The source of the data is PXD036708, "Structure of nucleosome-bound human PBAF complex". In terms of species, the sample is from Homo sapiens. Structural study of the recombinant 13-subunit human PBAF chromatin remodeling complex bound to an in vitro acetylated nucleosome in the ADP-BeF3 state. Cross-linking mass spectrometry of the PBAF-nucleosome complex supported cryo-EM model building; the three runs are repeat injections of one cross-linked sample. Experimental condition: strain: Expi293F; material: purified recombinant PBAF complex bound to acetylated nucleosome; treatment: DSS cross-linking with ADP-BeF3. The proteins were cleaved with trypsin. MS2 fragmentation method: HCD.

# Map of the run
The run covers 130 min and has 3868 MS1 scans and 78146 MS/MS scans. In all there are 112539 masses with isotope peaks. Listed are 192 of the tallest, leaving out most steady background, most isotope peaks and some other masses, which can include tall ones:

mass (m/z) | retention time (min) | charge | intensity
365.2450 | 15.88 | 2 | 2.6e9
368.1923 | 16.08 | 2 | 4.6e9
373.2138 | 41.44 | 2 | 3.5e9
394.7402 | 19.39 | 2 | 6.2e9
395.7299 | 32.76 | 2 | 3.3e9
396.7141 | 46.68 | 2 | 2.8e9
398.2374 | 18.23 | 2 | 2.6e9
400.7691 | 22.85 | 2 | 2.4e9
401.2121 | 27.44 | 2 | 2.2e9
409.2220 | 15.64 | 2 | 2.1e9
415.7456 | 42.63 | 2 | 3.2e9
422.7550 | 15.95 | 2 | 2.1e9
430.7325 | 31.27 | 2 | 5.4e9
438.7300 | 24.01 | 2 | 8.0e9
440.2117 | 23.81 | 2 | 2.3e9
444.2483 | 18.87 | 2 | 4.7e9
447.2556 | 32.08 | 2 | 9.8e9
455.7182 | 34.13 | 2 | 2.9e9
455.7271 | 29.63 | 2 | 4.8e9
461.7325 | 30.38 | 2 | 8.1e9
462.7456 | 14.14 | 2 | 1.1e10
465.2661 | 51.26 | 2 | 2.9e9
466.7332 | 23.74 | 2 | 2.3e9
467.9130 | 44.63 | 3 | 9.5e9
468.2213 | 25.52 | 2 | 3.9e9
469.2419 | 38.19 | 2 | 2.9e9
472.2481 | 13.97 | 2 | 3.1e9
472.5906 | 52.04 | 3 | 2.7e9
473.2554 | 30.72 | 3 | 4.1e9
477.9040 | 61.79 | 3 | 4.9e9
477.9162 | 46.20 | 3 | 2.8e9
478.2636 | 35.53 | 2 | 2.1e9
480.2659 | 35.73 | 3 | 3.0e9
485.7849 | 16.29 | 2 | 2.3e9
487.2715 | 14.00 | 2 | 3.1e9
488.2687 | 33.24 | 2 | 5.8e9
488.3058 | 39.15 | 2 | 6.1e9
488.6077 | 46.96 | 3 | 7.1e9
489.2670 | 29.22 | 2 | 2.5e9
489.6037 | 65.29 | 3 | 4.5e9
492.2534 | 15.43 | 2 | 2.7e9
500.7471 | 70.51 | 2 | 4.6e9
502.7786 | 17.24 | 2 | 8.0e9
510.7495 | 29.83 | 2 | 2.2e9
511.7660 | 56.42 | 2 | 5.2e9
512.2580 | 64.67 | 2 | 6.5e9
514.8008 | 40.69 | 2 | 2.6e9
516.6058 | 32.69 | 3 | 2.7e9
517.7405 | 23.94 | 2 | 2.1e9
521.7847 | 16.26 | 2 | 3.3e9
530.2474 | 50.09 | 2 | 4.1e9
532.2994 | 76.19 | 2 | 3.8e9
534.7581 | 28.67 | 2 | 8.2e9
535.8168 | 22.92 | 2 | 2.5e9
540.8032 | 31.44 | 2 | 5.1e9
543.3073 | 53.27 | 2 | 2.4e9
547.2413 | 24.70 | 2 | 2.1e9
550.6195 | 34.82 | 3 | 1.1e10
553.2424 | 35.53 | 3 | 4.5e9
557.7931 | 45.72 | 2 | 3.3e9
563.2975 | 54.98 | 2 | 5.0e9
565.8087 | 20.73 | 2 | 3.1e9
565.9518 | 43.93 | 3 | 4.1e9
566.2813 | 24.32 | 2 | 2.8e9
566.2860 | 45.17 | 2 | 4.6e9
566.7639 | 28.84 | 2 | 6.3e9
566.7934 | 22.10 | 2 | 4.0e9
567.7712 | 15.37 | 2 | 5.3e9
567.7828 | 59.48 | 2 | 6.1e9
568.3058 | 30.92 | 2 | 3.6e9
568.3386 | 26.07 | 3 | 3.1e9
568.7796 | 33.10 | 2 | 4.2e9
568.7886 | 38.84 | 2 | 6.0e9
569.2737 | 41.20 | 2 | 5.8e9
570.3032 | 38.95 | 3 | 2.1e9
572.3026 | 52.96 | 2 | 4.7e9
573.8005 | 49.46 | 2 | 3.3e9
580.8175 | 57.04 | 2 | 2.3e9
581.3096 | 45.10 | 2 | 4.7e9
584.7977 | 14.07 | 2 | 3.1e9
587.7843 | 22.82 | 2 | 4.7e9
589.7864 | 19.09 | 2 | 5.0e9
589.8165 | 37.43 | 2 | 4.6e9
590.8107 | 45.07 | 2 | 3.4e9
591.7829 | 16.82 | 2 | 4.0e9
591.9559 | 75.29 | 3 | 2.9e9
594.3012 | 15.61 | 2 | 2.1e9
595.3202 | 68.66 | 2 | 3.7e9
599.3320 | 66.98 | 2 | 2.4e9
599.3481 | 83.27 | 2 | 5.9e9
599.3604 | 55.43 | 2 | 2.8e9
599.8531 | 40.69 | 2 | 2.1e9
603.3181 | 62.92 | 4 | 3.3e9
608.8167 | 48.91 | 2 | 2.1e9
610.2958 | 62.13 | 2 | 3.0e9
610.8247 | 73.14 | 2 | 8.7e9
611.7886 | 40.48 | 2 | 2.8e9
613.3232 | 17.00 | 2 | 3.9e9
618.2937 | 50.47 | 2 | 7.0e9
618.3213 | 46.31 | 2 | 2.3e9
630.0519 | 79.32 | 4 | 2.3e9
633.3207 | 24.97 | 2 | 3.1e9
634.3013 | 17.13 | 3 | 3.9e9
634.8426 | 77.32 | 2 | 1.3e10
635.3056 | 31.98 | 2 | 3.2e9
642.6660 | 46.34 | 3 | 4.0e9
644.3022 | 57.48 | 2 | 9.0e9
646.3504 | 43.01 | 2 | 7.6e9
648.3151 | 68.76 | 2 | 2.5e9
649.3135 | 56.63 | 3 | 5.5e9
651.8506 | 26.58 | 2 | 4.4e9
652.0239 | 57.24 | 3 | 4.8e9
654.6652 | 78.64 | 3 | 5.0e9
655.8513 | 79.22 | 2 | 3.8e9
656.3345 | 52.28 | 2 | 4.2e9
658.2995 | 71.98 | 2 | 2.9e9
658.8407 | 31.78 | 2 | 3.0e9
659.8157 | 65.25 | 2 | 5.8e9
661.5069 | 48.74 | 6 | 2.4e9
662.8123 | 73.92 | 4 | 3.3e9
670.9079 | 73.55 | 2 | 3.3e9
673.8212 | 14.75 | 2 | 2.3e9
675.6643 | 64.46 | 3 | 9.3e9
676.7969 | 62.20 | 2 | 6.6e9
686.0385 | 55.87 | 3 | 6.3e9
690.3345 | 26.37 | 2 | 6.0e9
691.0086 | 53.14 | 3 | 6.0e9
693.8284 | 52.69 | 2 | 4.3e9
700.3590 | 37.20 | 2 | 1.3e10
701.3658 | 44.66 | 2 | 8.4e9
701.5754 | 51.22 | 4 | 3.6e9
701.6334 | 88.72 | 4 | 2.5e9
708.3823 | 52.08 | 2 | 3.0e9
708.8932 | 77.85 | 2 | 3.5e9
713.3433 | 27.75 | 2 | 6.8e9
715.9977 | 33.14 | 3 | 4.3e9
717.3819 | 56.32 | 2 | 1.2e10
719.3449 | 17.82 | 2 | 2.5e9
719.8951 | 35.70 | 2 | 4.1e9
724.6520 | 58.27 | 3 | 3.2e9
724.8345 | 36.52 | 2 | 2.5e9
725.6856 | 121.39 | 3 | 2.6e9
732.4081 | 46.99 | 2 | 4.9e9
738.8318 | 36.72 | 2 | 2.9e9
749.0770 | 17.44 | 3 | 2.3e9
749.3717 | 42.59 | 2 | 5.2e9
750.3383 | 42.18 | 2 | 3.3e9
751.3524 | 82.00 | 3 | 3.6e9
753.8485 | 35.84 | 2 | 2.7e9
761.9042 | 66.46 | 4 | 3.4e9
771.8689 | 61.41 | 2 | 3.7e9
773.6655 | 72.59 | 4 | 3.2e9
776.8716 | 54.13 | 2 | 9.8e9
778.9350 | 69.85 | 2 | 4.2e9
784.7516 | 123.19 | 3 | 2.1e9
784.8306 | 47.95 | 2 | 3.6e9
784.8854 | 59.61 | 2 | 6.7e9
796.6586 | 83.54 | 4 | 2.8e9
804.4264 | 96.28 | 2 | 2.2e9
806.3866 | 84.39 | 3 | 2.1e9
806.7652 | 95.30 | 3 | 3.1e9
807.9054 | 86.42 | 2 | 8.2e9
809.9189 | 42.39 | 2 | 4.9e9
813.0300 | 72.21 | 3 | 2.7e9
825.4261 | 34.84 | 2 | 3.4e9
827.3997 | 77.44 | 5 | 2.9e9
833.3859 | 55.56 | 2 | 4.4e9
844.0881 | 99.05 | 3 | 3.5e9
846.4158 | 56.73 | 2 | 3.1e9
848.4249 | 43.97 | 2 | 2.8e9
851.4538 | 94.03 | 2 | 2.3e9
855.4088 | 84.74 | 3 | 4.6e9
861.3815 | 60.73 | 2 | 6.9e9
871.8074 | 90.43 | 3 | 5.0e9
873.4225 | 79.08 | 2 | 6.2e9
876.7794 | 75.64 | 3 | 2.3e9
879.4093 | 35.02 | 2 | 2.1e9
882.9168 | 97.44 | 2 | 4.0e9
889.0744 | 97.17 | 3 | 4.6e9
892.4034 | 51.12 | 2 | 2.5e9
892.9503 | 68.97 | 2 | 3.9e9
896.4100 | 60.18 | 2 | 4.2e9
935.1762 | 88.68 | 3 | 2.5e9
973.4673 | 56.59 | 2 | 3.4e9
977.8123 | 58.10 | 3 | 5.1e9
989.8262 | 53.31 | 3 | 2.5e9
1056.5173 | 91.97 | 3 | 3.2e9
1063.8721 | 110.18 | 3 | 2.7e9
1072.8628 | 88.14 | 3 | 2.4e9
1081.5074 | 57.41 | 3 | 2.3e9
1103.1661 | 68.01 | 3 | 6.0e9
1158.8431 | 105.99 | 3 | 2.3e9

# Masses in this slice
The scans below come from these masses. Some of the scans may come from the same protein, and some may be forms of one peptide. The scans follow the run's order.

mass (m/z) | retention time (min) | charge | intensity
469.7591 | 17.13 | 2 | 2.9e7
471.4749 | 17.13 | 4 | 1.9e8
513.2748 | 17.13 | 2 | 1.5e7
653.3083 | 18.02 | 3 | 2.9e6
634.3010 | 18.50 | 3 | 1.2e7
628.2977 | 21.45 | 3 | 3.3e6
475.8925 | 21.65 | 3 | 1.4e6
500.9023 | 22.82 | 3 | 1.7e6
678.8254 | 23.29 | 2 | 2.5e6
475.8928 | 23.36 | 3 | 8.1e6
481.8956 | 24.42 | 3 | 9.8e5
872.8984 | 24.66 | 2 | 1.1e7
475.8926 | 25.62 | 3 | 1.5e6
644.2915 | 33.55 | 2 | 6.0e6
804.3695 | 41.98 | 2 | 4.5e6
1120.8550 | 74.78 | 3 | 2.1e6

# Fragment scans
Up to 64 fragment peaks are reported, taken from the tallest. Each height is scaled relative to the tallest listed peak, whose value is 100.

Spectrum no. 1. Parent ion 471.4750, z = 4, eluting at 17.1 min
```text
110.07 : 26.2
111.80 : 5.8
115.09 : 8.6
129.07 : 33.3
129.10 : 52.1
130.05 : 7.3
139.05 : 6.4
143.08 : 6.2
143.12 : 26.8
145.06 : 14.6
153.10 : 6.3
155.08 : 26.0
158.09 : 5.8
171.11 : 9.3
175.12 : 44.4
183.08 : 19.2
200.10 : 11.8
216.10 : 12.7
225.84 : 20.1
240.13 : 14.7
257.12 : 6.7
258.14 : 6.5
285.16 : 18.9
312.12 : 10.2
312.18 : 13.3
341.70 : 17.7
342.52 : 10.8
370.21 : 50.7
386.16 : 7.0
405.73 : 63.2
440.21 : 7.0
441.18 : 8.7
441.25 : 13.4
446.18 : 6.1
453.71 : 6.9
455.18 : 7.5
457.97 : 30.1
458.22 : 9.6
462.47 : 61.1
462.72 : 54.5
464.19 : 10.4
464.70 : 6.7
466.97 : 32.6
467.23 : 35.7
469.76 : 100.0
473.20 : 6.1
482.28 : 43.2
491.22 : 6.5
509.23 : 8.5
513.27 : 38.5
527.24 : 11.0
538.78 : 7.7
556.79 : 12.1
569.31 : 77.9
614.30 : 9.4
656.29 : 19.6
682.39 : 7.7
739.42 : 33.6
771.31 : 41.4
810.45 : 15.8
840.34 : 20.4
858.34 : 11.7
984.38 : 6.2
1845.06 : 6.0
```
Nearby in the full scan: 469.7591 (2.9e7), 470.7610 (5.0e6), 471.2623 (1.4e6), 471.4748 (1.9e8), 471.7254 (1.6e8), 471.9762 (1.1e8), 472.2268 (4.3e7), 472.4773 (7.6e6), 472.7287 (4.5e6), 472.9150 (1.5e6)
Peptide: [-18.0106]-EAEKSEDSSGAAGLSGLHR
Probability correct: 70%
Lower-ranked matches: none of these (confidence 30%)
From: Protein polybromo-1 (PBRM1, Q86U86), if the peptide is right
Fragment assignments:
mz,ion
175.12,y1
312.18,y2
482.28,y4
569.31,y5
285.16,y5²⁺
682.39,y6
341.70,y6²⁺
739.42,y7
370.21,y7²⁺
810.45,y8
405.73,y8²⁺
441.25,y9²⁺
469.76,y10²⁺
513.27,y11²⁺
342.52,y11³⁺
556.79,y12²⁺
183.08,b2
312.12,b3
440.21,b4
527.24,b5
656.29,b6
771.31,b7
386.16,b7²⁺
858.34,b8
158.09,y1-NH3
509.23,b5-H2O
840.34,b8-H2O
464.19,b9-H2O²⁺
984.38,b10-H2O
155.08,a2
466.97,parent-H2O⁴⁺
467.23,parent-NH3⁴⁺
115.09,internal AA-CO
129.07,internal GA
143.08,internal AA
143.12,internal GL-CO
145.06,internal SG
171.11,internal GL
200.10,internal GAA
216.10,internal SGA
240.13,internal EK-H2O
257.12,internal GAAG
258.14,internal EK
110.07,Imm-H

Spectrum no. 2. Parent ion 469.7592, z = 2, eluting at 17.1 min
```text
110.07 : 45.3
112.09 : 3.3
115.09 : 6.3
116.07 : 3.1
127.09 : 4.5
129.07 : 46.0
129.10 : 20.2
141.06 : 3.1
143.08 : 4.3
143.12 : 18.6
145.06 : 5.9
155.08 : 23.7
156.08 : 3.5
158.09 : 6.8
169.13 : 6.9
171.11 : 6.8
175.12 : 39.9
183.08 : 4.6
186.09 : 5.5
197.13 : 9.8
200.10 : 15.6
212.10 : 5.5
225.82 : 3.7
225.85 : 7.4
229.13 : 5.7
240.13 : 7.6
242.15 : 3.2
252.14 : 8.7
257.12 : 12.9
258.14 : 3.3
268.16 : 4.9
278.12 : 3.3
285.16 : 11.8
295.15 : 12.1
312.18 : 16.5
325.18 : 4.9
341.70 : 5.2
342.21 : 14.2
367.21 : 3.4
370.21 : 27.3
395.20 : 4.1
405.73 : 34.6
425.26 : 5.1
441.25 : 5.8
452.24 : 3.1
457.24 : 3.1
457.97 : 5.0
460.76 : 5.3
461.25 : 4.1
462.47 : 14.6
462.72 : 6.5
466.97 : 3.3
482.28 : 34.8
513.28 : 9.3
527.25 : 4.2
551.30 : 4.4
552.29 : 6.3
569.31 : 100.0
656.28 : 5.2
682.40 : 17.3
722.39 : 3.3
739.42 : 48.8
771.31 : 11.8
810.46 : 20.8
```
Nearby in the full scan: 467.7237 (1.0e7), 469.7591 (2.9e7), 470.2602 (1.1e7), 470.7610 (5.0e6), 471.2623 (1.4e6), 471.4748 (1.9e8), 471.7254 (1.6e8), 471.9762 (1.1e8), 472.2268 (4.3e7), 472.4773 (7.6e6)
Peptide: GAAGLSGLHR
Probability correct: 99%
Lower-ranked matches: none
From: Protein polybromo-1 (PBRM1, Q86U86)
Fragment assignments:
mz,ion
175.12,y1
312.18,y2
425.26,y3
482.28,y4
569.31,y5
285.16,y5²⁺
682.40,y6
341.70,y6²⁺
739.42,y7
810.46,y8
405.73,y8²⁺
441.25,y9²⁺
129.07,b2
200.10,b3
257.12,b4
370.21,b5
457.24,b6
158.09,y1-NH3
295.15,y2-NH3
551.30,y5-H2O
552.29,y5-NH3
722.39,y7-NH3
229.13,a4
342.21,a5
460.76,parent-H2O²⁺
115.09,internal AA-CO
143.08,internal AA
143.12,internal GL-CO
145.06,internal SG
171.11,internal GL
240.13,internal GLS-H2O
242.15,internal AGL
258.14,internal GLS
395.20,internal SGLH
110.07,Imm-H
112.09,Imm-R-NH3

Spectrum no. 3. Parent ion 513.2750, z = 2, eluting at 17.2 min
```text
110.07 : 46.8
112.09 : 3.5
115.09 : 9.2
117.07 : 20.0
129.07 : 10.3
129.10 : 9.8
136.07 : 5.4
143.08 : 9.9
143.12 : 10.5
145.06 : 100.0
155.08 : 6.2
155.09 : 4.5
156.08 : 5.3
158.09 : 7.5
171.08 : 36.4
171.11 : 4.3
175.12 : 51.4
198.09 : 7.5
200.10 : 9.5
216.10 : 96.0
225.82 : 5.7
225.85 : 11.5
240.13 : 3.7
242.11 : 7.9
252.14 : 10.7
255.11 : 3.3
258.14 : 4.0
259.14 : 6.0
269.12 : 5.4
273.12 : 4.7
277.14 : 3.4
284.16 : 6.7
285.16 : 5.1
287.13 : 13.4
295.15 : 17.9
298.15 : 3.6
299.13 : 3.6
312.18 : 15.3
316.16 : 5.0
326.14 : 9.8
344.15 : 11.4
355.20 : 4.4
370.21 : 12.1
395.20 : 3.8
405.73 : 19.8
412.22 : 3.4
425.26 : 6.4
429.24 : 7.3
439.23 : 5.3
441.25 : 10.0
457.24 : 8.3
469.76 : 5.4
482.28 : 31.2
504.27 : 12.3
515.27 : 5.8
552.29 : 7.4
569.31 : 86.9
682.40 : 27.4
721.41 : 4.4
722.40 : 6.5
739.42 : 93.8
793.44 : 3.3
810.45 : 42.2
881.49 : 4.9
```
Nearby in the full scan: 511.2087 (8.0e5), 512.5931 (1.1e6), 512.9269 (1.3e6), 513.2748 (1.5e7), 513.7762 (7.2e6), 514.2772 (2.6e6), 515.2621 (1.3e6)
Against scan 2, the neutral mass is about 87.03 Da heavier. The two peak together, so the shorter may have broken off the longer in the ion source. Recurring here: scan 2's y4, y5, y5²⁺, y6, y7, y8, y8²⁺ and y9²⁺. Shifted by that mass: that scan's b2 to 216.10 (b3 here), b3 to 287.13 (b4 here), b4 to 344.15 (b5 here), b5 to 457.24 (b6 here).
Peptide: SGAAGLSGLHR
Probability correct: 99%
Lower-ranked matches: none
From: Protein polybromo-1 (PBRM1, Q86U86)
Fragment assignments:
mz,ion
175.12,y1
312.18,y2
425.26,y3
482.28,y4
569.31,y5
285.16,y5²⁺
682.40,y6
739.42,y7
370.21,y7²⁺
810.45,y8
405.73,y8²⁺
881.49,y9
441.25,y9²⁺
469.76,y10²⁺
145.06,b2
216.10,b3
287.13,b4
344.15,b5
457.24,b6
158.09,y1-NH3
295.15,y2-NH3
552.29,y5-NH3
721.41,y7-H2O
722.40,y7-NH3
198.09,b3-H2O
269.12,b4-H2O
326.14,b5-H2O
439.23,b6-H2O
117.07,a2
259.14,a4
316.16,a5
429.24,a6
504.27,parent-H2O²⁺
115.09,internal AA-CO
129.07,internal GA
143.08,internal AA
143.12,internal GL-CO
171.11,internal GL
200.10,internal GAA
240.13,internal GLS-H2O
258.14,internal GLS
395.20,internal SGLH
110.07,Imm-H
112.09,Imm-R-NH3

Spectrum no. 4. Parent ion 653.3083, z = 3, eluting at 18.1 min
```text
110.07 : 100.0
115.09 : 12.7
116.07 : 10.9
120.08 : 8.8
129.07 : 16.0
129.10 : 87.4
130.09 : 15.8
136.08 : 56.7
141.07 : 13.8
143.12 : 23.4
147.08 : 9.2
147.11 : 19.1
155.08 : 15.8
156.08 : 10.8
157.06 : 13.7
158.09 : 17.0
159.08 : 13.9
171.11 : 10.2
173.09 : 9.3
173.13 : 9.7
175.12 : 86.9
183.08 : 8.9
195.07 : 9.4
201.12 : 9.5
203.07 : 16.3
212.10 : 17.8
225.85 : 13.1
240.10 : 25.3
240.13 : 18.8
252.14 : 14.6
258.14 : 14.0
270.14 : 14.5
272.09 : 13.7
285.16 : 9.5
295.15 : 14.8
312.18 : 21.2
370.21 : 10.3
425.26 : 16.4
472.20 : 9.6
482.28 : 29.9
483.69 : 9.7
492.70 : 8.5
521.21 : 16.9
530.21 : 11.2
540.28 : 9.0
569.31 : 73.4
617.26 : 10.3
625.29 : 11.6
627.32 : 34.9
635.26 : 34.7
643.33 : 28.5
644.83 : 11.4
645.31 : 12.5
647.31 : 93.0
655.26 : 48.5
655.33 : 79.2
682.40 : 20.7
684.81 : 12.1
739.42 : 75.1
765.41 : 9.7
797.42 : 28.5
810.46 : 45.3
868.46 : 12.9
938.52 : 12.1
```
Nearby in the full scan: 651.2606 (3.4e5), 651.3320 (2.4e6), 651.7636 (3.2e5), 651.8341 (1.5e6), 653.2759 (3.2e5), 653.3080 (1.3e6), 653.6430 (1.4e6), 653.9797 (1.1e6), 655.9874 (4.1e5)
Peptide: [+57.0215]-EAEKSEDSSGAAGLSGLHR
Probability correct: 25%
Lower-ranked matches: EAEK[+57.0215]SEDSSGAAGLSGLHR (confidence 20%); EAE[+57.0215]KSEDSSGAAGLSGLHR (confidence 5%); EAEKSE[+57.0215]DSSGAAGLSGLHR (confidence 5%); none of these (confidence 45%)
From: Protein polybromo-1 (PBRM1, Q86U86), if the peptide is right
Fragment assignments (top candidate):
mz,ion
175.12,y1
312.18,y2
425.26,y3
482.28,y4
569.31,y5
285.16,y5²⁺
682.40,y6
739.42,y7
370.21,y7²⁺
810.46,y8
938.52,y10
158.09,y1-NH3
295.15,y2-NH3
240.10,b2-H2O
530.21,b10-H2O²⁺
159.08,a1
647.31,parent-H2O³⁺
129.07,internal GA
143.12,internal GL-CO
171.11,internal GL
173.13,internal LS-CO
201.12,internal LS
203.07,internal DS
240.13,internal EK-H2O
258.14,internal EK
110.07,Imm-H

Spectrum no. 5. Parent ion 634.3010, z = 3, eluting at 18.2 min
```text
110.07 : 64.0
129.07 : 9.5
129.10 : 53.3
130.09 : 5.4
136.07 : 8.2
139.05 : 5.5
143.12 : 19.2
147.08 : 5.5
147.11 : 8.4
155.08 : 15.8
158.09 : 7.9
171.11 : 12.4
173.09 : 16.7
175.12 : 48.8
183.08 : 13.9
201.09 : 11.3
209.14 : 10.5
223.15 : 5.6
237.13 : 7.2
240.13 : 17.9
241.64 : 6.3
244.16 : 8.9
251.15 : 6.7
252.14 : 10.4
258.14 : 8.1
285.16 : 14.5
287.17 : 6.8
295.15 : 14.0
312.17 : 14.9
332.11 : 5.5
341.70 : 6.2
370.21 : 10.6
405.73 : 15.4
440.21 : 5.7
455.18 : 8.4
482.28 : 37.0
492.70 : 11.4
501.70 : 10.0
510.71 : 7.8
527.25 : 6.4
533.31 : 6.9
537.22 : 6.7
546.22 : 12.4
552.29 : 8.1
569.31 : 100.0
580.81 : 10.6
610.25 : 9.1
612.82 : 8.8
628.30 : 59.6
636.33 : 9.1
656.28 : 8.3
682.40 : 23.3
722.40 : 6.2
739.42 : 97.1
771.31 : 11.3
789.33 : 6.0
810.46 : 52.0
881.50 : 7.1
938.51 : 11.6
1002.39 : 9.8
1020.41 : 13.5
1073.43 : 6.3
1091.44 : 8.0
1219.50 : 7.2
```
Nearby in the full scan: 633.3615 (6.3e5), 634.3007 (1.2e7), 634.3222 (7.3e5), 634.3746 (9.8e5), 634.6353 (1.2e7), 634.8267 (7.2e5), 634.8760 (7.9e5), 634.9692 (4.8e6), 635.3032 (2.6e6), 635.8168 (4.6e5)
Against scan 3, the neutral mass is about 875.35 Da heavier. Shared peaks include scan 3's y5, y5²⁺, y6, y7, y7²⁺, y8, y8²⁺ and y9. Moved by the same mass: scan 3's b2 to 1020.41 (b10 here), b3 to 1091.44 (b11 here), b5 to 1219.50 (b13 here).
Peptide: EAEKSEDSSGAAGLSGLHR
Probability correct: 99%
Lower-ranked matches: none
From: Protein polybromo-1 (PBRM1, Q86U86)
Fragment assignments:
mz,ion
175.12,y1
312.17,y2
482.28,y4
241.64,y4²⁺
569.31,y5
285.16,y5²⁺
682.40,y6
341.70,y6²⁺
739.42,y7
370.21,y7²⁺
810.46,y8
405.73,y8²⁺
881.50,y9
938.51,y10
201.09,b2
789.33,b7
1020.41,b10
510.71,b10²⁺
1091.44,b11
546.22,b11²⁺
1219.50,b13
610.25,b13²⁺
158.09,y1-NH3
295.15,y2-NH3
552.29,y5-NH3
722.40,y7-NH3
183.08,b2-H2O
440.21,b4-H2O
527.25,b5-H2O
656.28,b6-H2O
771.31,b7-H2O
1002.39,b10-H2O
501.70,b10-H2O²⁺
1073.43,b11-H2O
537.22,b11-H2O²⁺
173.09,a2
628.30,parent-H2O³⁺
129.07,internal GA
143.12,internal GL-CO
171.11,internal GL
223.15,internal LH-CO
240.13,internal EK-H2O
251.15,internal LH
258.14,internal EK
332.11,internal SED
110.07,Imm-H

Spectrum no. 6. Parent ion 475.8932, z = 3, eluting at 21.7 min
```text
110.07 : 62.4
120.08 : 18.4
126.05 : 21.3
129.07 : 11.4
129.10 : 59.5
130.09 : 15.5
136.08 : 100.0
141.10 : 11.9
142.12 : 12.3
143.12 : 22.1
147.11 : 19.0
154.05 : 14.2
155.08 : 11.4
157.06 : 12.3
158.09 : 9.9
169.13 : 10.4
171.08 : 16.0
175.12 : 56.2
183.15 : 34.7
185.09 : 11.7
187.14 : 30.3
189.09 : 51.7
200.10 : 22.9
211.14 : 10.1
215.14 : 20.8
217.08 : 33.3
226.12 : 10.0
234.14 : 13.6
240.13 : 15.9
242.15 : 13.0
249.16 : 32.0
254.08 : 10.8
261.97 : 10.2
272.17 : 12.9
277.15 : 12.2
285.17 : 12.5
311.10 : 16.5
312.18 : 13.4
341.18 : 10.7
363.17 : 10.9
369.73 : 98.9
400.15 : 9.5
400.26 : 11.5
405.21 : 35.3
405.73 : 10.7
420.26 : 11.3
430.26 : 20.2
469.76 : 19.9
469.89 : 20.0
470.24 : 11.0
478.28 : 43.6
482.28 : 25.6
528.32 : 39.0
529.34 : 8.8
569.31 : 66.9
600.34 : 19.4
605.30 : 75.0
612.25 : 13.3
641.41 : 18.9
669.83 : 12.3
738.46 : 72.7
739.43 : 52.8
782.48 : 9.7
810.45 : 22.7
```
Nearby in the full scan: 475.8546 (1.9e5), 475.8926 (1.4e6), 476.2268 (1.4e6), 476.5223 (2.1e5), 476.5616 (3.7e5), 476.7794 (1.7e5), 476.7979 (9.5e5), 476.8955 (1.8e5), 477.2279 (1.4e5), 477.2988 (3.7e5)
Peptide: SED[-18.0106]SSGAAGLSGLHR
Probability correct: 35%
Lower-ranked matches: SEDS[-18.0106]SGAAGLSGLHR (confidence 25%); SEDSS[-18.0106]GAAGLSGLHR (confidence 25%)
From: Protein polybromo-1 (PBRM1, Q86U86)
Fragment assignments (top candidate):
mz,ion
175.12,y1
312.18,y2
482.28,y4
569.31,y5
285.17,y5²⁺
739.43,y7
810.45,y8
405.73,y8²⁺
469.76,y10²⁺
605.30,y13²⁺
669.83,y14²⁺
217.08,b2
158.09,y1-NH3
189.09,a2
469.89,parent-H2O³⁺
200.10,internal GAA
242.15,internal AGL
110.07,Imm-H

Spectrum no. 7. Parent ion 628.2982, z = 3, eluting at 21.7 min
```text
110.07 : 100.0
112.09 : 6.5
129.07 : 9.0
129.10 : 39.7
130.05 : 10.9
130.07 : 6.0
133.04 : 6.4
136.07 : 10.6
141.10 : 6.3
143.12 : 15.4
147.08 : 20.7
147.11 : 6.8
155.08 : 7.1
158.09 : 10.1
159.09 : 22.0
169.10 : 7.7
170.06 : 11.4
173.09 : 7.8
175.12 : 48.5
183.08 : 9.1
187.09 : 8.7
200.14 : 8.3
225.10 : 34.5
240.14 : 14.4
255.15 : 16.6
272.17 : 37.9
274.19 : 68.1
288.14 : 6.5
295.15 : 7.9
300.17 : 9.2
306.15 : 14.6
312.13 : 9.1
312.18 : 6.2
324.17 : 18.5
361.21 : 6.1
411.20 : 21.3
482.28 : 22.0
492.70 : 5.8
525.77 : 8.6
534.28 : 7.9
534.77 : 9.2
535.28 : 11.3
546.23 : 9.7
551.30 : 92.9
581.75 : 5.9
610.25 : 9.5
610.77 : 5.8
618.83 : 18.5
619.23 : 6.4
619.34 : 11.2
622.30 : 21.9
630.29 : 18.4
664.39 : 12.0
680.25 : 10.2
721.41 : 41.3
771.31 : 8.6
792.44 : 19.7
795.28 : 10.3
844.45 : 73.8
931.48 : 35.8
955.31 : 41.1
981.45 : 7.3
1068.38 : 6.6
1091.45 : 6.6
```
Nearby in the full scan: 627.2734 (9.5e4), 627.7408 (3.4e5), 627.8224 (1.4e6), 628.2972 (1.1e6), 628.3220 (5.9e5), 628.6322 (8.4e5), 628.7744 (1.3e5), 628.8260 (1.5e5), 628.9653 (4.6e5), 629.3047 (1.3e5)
Peptide: EAEKSEDSSGAAGLS[-18.0106]GLHR
Probability correct: 40%
Lower-ranked matches: none of these (confidence 60%)
From: Protein polybromo-1 (PBRM1, Q86U86), if the peptide is right
Fragment assignments:
mz,ion
175.12,y1
312.18,y2
482.28,y4
551.30,y5
664.39,y6
721.41,y7
361.21,y7²⁺
792.44,y8
1091.45,b11
546.23,b11²⁺
581.75,b12²⁺
610.25,b13²⁺
158.09,y1-NH3
295.15,y2-NH3
534.28,y5-NH3
183.08,b2-H2O
771.31,b7-H2O
173.09,a2
622.30,parent-H2O³⁺
240.14,internal GLS[-18.0106]
110.07,Imm-H
112.09,Imm-R-NH3

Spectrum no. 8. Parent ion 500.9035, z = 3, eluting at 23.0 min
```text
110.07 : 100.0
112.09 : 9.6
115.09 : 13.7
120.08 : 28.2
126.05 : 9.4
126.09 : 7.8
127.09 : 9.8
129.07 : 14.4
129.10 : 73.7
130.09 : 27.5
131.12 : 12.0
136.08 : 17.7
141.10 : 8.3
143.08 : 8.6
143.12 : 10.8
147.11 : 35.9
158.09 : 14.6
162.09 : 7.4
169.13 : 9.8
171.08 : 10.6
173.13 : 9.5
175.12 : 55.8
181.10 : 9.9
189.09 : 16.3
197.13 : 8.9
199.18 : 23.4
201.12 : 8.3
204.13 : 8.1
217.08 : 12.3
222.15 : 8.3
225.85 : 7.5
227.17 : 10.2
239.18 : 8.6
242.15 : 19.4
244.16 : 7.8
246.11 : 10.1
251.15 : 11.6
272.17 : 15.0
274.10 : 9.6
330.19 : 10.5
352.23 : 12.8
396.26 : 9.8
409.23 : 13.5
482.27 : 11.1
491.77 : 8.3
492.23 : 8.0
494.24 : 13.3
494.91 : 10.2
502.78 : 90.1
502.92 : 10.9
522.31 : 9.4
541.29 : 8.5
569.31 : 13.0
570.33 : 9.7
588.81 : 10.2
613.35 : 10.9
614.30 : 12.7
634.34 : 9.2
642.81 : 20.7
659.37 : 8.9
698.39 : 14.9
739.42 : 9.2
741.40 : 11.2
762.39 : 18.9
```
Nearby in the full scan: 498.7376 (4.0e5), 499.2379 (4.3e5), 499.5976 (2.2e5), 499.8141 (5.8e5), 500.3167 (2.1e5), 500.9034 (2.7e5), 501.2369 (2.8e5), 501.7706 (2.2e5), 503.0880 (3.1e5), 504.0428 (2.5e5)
Peptide: unknown

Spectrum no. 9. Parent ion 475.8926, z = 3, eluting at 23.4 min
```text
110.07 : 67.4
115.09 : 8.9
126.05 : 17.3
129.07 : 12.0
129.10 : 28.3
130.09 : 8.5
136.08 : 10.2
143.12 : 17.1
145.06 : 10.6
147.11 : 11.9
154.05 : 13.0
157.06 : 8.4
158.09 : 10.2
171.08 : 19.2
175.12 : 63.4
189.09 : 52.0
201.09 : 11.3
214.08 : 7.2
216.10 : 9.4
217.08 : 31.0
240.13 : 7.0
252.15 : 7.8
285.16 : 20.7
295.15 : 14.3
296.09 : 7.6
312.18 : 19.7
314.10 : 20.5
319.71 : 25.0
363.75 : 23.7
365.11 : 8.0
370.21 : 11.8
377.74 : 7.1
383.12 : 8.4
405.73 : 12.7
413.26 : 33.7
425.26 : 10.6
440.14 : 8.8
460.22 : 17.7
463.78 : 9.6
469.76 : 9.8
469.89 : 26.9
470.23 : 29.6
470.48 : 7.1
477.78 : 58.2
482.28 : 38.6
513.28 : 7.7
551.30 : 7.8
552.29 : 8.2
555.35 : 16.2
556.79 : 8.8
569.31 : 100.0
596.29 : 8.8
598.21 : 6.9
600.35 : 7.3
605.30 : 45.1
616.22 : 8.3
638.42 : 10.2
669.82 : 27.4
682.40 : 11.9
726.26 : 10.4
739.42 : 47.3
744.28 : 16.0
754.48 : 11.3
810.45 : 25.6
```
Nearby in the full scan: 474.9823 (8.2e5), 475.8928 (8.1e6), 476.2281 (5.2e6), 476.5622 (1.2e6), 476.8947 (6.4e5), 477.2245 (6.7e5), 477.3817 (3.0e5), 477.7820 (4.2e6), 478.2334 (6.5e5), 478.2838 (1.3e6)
Against scan 3, the neutral mass is about 400.12 Da heavier. Shared peaks include that scan's y5, y5²⁺, y6, y7, y7²⁺, y8, y8²⁺ and y10²⁺. Moved by the same mass: scan 3's b3 to 616.22 (b7 here), b5 to 744.28 (b9 here).
Peptide: SED[-18.0106]SSGAAGLSGLHR
Probability correct: 90%
Lower-ranked matches: none
From: Protein polybromo-1 (PBRM1, Q86U86)
Fragment assignments:
mz,ion
175.12,y1
312.18,y2
425.26,y3
482.28,y4
569.31,y5
285.16,y5²⁺
682.40,y6
739.42,y7
370.21,y7²⁺
810.45,y8
405.73,y8²⁺
469.76,y10²⁺
513.28,y11²⁺
556.79,y12²⁺
605.30,y13²⁺
669.82,y14²⁺
217.08,b2
314.10,b3
616.22,b7
744.28,b9
158.09,y1-NH3
295.15,y2-NH3
551.30,y5-H2O
596.29,y13-H2O²⁺
296.09,b3-H2O
383.12,b4-H2O
598.21,b7-H2O
726.26,b9-H2O
189.09,a2
469.89,parent-H2O³⁺
129.07,internal GA
145.06,internal SG
216.10,internal SGA
110.07,Imm-H
470.23,parent-H2O³⁺ iso1

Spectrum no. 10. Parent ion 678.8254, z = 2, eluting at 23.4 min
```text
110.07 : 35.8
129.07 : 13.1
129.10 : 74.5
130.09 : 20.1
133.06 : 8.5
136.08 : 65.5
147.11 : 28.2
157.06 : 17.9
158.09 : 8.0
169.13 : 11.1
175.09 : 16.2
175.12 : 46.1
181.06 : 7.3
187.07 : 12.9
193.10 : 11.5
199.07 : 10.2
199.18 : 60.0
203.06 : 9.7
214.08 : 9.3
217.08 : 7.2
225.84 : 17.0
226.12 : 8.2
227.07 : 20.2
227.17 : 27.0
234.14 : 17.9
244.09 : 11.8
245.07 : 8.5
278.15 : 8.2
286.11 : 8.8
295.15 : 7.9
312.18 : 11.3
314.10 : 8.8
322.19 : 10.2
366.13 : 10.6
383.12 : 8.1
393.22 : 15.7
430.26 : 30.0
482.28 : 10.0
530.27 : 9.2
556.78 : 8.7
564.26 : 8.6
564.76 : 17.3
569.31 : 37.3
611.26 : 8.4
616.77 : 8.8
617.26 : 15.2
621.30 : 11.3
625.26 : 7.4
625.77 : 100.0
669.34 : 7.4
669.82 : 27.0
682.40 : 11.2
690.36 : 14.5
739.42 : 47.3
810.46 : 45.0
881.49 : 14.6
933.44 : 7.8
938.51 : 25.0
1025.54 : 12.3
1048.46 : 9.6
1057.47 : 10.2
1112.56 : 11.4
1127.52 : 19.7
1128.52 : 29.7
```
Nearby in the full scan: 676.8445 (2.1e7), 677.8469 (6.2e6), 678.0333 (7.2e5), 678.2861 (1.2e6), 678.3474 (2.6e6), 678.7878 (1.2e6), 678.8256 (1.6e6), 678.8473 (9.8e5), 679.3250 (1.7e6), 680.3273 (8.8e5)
Compared with scan 3, this peptide measures about 331.10 Da heavier. Recurring here: that scan's y1, y2, y4, y5, y6, y7, y8 and y9.
Peptide: EDSSGAAGLSGLHR
Probability correct: 99%
Lower-ranked matches: none
From: Protein polybromo-1 (PBRM1, Q86U86)
Fragment assignments:
mz,ion
175.12,y1
312.18,y2
482.28,y4
569.31,y5
682.40,y6
739.42,y7
810.46,y8
881.49,y9
938.51,y10
1025.54,y11
1112.56,y12
556.78,y12²⁺
245.07,b2
158.09,y1-NH3
295.15,y2-NH3
227.07,b2-H2O
314.10,b3-H2O
217.08,a2
669.82,parent-H2O²⁺
110.07,Imm-H

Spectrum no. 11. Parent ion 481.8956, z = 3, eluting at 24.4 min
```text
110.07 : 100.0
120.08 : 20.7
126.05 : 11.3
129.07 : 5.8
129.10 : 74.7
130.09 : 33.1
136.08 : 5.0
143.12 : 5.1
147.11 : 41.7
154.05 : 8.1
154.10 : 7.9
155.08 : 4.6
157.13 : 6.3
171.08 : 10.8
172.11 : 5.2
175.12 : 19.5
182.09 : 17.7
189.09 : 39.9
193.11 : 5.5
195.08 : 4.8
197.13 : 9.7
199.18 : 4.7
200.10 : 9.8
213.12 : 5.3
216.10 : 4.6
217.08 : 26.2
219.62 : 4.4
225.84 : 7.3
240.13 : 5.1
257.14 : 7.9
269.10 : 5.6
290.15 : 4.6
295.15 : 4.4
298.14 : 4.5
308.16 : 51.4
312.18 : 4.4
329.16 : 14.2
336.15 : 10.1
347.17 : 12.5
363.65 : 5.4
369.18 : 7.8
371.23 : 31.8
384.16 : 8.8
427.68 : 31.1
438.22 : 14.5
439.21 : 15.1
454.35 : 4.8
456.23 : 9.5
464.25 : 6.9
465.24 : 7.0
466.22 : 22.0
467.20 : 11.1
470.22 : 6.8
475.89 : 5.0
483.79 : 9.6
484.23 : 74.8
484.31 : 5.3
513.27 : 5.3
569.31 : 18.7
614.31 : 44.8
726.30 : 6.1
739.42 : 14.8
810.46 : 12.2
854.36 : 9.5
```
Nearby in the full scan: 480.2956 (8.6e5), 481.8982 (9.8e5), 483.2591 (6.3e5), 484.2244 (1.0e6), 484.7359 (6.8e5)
Against scan 9, this peptide measures about 18.01 Da heavier. Shared peaks include scan 9's b2, y1, y5, y7, y8 and y11²⁺. Moved by the same mass, divided by the ion's charge: that scan's y13²⁺ to 614.31.
Peptide: SEDSSGAAGLSGLHR
Probability correct: 99%
Lower-ranked matches: none
From: Protein polybromo-1 (PBRM1, Q86U86)
Fragment assignments:
mz,ion
175.12,y1
569.31,y5
739.42,y7
810.46,y8
513.27,y11²⁺
614.31,y13²⁺
217.08,b2
295.15,y2-NH3
189.09,a2
475.89,parent-H2O³⁺
200.10,internal GAA
216.10,internal SGA
371.23,internal LSGL
110.07,Imm-H

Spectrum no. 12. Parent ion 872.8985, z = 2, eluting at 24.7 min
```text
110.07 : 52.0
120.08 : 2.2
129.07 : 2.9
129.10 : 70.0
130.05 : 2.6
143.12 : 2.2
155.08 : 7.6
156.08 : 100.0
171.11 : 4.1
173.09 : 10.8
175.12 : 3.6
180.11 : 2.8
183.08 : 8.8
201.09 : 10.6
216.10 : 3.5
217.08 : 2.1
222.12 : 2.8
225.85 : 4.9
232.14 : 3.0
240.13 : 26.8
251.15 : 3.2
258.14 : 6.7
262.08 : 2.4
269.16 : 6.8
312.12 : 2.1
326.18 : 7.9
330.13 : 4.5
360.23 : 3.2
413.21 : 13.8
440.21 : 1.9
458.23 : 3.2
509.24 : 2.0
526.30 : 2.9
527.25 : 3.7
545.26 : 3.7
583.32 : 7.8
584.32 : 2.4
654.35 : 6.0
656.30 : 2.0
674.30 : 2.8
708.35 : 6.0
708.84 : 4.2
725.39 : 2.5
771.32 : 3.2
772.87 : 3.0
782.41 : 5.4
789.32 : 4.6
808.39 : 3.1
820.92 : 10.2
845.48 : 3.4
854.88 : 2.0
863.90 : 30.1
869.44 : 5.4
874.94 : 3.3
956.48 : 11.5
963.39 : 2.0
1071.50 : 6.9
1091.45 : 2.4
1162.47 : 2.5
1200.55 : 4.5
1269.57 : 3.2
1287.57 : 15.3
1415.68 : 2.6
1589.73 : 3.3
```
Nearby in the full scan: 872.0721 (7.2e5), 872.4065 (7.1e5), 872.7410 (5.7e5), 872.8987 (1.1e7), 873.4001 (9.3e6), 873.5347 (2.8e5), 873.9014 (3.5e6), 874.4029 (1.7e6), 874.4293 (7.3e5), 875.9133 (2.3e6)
Against scan 5, the neutral mass is about 156.10 Da lighter. The peaks in common include scan 5's b2, b7 and b11. Moved by the same mass: that scan's y2 to 156.08 (y1 here), y4 to 326.18 (y3 here), y5 to 413.21 (y4 here), y6 to 526.30 (y5 here), y7 to 583.32 (y6 here).
Peptide: EAEKSEDSSGAAGLSGLH
Probability correct: 99%
Lower-ranked matches: none
From: Protein polybromo-1 (PBRM1, Q86U86)
Fragment assignments:
mz,ion
156.08,y1
269.16,y2
326.18,y3
413.21,y4
526.30,y5
583.32,y6
654.35,y7
725.39,y8
782.41,y9
869.44,y10
956.48,y11
1071.50,y12
1200.55,y13
1287.57,y14
1415.68,y15
708.35,y15²⁺
772.87,y16²⁺
808.39,y17²⁺
201.09,b2
330.13,b3
458.23,b4
545.26,b5
674.30,b6
789.32,b7
963.39,b9
1091.45,b11
1162.47,b12
1589.73,b17
251.15,y2-H2O
1269.57,y14-H2O
183.08,b2-H2O
312.12,b3-H2O
440.21,b4-H2O
527.25,b5-H2O
656.30,b6-H2O
771.32,b7-H2O
173.09,a2
863.90,parent-H2O²⁺
129.07,internal GA
143.12,internal GL-CO
171.11,internal GL
216.10,internal SGA
217.08,internal SE
240.13,internal EK-H2O
258.14,internal EK
110.07,Imm-H

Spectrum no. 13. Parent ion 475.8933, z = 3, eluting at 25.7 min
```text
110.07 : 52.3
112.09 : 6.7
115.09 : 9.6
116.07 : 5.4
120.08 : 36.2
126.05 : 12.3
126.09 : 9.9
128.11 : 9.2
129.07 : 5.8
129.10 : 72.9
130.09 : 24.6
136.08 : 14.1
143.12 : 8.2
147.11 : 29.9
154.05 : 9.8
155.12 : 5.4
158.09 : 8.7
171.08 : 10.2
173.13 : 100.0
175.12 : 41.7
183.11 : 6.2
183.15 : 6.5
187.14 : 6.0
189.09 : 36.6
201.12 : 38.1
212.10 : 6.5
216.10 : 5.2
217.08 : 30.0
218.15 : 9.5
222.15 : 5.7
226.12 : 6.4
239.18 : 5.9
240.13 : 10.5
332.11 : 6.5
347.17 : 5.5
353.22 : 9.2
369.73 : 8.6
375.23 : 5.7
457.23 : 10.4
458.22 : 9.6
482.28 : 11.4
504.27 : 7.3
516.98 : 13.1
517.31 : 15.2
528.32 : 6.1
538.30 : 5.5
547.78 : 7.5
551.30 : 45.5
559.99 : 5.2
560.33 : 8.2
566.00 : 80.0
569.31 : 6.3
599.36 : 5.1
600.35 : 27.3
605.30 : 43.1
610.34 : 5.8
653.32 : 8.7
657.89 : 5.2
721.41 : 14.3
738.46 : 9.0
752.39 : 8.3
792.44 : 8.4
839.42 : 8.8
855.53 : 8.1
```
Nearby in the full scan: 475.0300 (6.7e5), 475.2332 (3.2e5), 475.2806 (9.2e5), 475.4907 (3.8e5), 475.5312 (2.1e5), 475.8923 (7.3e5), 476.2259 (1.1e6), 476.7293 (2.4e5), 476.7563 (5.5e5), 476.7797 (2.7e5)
Same precursor as scan 9, but 2 min later. A modification may sit on another residue here, which would move the fragments between the two sites. Shared peaks include that scan's b2, y1, y4 and y13²⁺.
Peptide: SEDSSGAAGLS[-18.0106]GLHR
Probability correct: 90%
Lower-ranked matches: none
From: Protein polybromo-1 (PBRM1, Q86U86)
Fragment assignments:
mz,ion
175.12,y1
482.28,y4
551.30,y5
721.41,y7
792.44,y8
504.27,y11²⁺
547.78,y12²⁺
605.30,y13²⁺
217.08,b2
332.11,b3
158.09,y1-NH3
189.09,a2
216.10,internal SGA
240.13,internal GLS[-18.0106]
353.22,internal LS[-18.0106]GL
110.07,Imm-H
112.09,Imm-R-NH3

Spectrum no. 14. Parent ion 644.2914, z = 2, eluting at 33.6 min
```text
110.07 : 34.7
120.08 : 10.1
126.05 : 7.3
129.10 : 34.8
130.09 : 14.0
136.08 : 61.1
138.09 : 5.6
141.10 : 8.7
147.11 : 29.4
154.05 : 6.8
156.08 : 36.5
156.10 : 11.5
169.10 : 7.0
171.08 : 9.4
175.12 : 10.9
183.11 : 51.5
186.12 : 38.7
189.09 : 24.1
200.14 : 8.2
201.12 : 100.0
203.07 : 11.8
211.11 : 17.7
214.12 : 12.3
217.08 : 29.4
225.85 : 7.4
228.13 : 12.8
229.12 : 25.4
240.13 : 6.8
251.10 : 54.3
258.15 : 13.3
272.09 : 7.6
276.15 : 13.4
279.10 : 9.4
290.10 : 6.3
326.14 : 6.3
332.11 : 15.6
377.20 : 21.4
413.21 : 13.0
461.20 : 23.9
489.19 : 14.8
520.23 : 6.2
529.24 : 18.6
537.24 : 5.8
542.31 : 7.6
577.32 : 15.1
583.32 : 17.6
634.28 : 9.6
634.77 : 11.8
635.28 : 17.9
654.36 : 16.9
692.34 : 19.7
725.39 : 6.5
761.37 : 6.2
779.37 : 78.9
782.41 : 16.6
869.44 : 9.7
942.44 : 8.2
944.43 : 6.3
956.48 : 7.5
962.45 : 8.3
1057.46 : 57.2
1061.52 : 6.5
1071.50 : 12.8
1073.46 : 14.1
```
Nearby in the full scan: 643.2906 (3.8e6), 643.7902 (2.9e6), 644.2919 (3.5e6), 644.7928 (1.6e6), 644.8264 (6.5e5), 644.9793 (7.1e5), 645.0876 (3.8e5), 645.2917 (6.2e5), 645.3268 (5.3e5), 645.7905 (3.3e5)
Against scan 11, the neutral mass is about 156.10 Da lighter. Shared peaks include scan 11's b2. Shifted by that mass: that scan's y5 to 413.21 (y4 here), y7 to 583.32 (y6 here), y8 to 654.36 (y7 here).
Peptide: SEDSSGAAGLSGLH
Probability correct: 99%
Lower-ranked matches: none
From: Protein polybromo-1 (PBRM1, Q86U86)
Fragment assignments:
mz,ion
156.08,y1
413.21,y4
583.32,y6
654.36,y7
725.39,y8
782.41,y9
869.44,y10
956.48,y11
1071.50,y12
217.08,b2
332.11,b3
189.09,a2
635.28,parent-H2O²⁺
240.13,internal GLS-H2O
258.15,internal GLS
272.09,internal DSS-H2O
290.10,internal DSS
110.07,Imm-H

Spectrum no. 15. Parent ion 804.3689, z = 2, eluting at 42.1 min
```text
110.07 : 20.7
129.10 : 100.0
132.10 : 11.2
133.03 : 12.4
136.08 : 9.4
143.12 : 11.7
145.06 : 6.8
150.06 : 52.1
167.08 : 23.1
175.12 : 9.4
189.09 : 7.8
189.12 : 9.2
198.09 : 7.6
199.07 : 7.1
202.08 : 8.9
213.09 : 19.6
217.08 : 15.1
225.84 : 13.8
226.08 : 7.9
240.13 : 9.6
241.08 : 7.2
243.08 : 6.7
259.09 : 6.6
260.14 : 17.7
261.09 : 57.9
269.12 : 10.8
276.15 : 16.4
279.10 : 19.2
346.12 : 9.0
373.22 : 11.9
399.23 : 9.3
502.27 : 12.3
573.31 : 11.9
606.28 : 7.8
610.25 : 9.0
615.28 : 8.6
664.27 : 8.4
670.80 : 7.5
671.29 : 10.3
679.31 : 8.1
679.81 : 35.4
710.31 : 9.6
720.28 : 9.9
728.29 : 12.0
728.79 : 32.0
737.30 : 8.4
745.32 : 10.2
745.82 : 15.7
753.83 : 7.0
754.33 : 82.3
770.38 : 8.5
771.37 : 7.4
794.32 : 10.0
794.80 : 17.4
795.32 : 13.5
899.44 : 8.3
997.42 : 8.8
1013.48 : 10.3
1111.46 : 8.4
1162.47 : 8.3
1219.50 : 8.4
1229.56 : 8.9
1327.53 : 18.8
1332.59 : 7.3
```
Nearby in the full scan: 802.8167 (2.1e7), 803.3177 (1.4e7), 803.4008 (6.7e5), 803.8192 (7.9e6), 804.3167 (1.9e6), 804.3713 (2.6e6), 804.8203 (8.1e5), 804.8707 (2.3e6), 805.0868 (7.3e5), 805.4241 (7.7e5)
Compared with scan 12, this peptide measures about 137.06 Da lighter. Shared peaks include that scan's b12. Shifted by that mass: scan 12's y2 to 132.10 (y1 here), y3 to 189.12 (y2 here), y4 to 276.15 (y3 here).
Peptide: EAEKSEDSSGAAGLSGL
Probability correct: 65%
Lower-ranked matches: none of these (confidence 35%)
From: Protein polybromo-1 (PBRM1, Q86U86), if the peptide is right
Fragment assignments:
mz,ion
132.10,y1
189.12,y2
276.15,y3
1162.47,b12
1219.50,b13
610.25,b13²⁺
1332.59,b14
710.31,b15²⁺

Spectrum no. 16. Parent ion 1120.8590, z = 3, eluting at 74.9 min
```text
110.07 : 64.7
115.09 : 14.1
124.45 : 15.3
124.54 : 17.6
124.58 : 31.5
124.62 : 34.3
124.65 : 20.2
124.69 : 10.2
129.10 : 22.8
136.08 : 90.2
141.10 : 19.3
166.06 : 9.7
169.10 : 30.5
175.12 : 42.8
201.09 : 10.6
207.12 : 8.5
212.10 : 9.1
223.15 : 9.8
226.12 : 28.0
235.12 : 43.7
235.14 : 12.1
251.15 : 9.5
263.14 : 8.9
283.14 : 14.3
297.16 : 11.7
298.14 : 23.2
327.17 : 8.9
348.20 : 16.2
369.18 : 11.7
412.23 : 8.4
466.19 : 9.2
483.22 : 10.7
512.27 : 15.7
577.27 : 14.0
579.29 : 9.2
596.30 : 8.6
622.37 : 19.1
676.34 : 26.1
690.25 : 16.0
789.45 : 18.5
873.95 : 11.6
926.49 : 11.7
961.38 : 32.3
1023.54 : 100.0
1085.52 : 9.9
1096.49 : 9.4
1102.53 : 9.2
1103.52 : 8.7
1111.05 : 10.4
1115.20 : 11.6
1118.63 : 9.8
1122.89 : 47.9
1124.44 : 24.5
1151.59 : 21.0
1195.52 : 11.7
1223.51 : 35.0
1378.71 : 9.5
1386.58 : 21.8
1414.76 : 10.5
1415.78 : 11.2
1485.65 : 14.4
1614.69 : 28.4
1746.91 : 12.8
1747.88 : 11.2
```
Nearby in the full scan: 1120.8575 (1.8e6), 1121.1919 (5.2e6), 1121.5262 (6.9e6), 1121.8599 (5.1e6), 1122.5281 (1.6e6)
Peptide: NSMYH[+57.0215]VGDYVYVEPAEANLQPHIVC[+57.0215]IER
Probability correct: 45%
Lower-ranked matches: NSM[+57.0215]YHVGDYVYVEPAEANLQPHIVC[+57.0215]IER (confidence 25%); none of these (confidence 30%)
From: Protein polybromo-1 (PBRM1, Q86U86), if the peptide is right
Fragment assignments (top candidate):
mz,ion
175.12,y1
577.27,y4
676.34,y5
926.49,y7
1023.54,y8
512.27,y8²⁺
1151.59,y9
1378.71,y11
1746.91,y15
873.95,y15²⁺
961.38,b8
1124.44,b9
1223.51,b10
1386.58,b11
1485.65,b12
1614.69,b13
1096.49,b19-H2O²⁺
1195.52,a10
1115.20,parent-NH3³⁺
141.10,internal PA-CO
169.10,internal PA
201.09,internal AE
207.12,internal PH-CO
223.15,internal HI-CO
226.12,internal QP
235.12,internal PH
235.14,internal YV-CO
251.15,internal HI
263.14,internal YV
298.14,internal EPA
348.20,internal PHI
369.18,internal PAEA
483.22,internal PAEAN
596.30,internal PAEANL
110.07,Imm-H
136.08,Imm-Y

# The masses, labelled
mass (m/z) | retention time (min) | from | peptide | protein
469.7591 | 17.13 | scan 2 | GAAGLSGLHR | PBRM1
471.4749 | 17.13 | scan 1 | [-18.0106]-EAEKSEDSSGAAGLSGLHR (uncertain) | PBRM1, if the peptide is right
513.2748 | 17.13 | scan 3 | SGAAGLSGLHR | PBRM1
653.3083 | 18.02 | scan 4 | [+57.0215]-EAEKSEDSSGAAGLSGLHR (only a guess) | PBRM1, if the peptide is right
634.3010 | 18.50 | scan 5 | EAEKSEDSSGAAGLSGLHR | PBRM1
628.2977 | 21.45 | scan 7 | EAEKSEDSSGAAGLS[-18.0106]GLHR (only a guess) | PBRM1, if the peptide is right
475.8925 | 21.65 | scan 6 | SED[-18.0106]SSGAAGLSGLHR (site uncertain) | PBRM1
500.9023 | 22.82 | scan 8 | unknown | -
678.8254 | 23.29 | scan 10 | EDSSGAAGLSGLHR | PBRM1
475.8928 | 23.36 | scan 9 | SED[-18.0106]SSGAAGLSGLHR | PBRM1
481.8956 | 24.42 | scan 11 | SEDSSGAAGLSGLHR | PBRM1
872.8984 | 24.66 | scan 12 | EAEKSEDSSGAAGLSGLH | PBRM1
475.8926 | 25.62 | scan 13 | SEDSSGAAGLS[-18.0106]GLHR | PBRM1
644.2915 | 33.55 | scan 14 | SEDSSGAAGLSGLH | PBRM1
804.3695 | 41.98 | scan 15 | EAEKSEDSSGAAGLSGL (uncertain) | PBRM1, if the peptide is right
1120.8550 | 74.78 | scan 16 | NSMYH[+57.0215]VGDYVYVEPAEANLQPHIVC[+57.0215]IER (only a guess) | PBRM1, if the peptide is right

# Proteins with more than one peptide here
- Scans 2, 3, 5, 6, 9, 10, 11, 12, 13 and 14: 7 peptides of Protein polybromo-1 (PBRM1, Q86U86). These scans cover residues 927-945 of its 1689 residues. Scans 1, 4, 7, 15 and 16 may belong here too.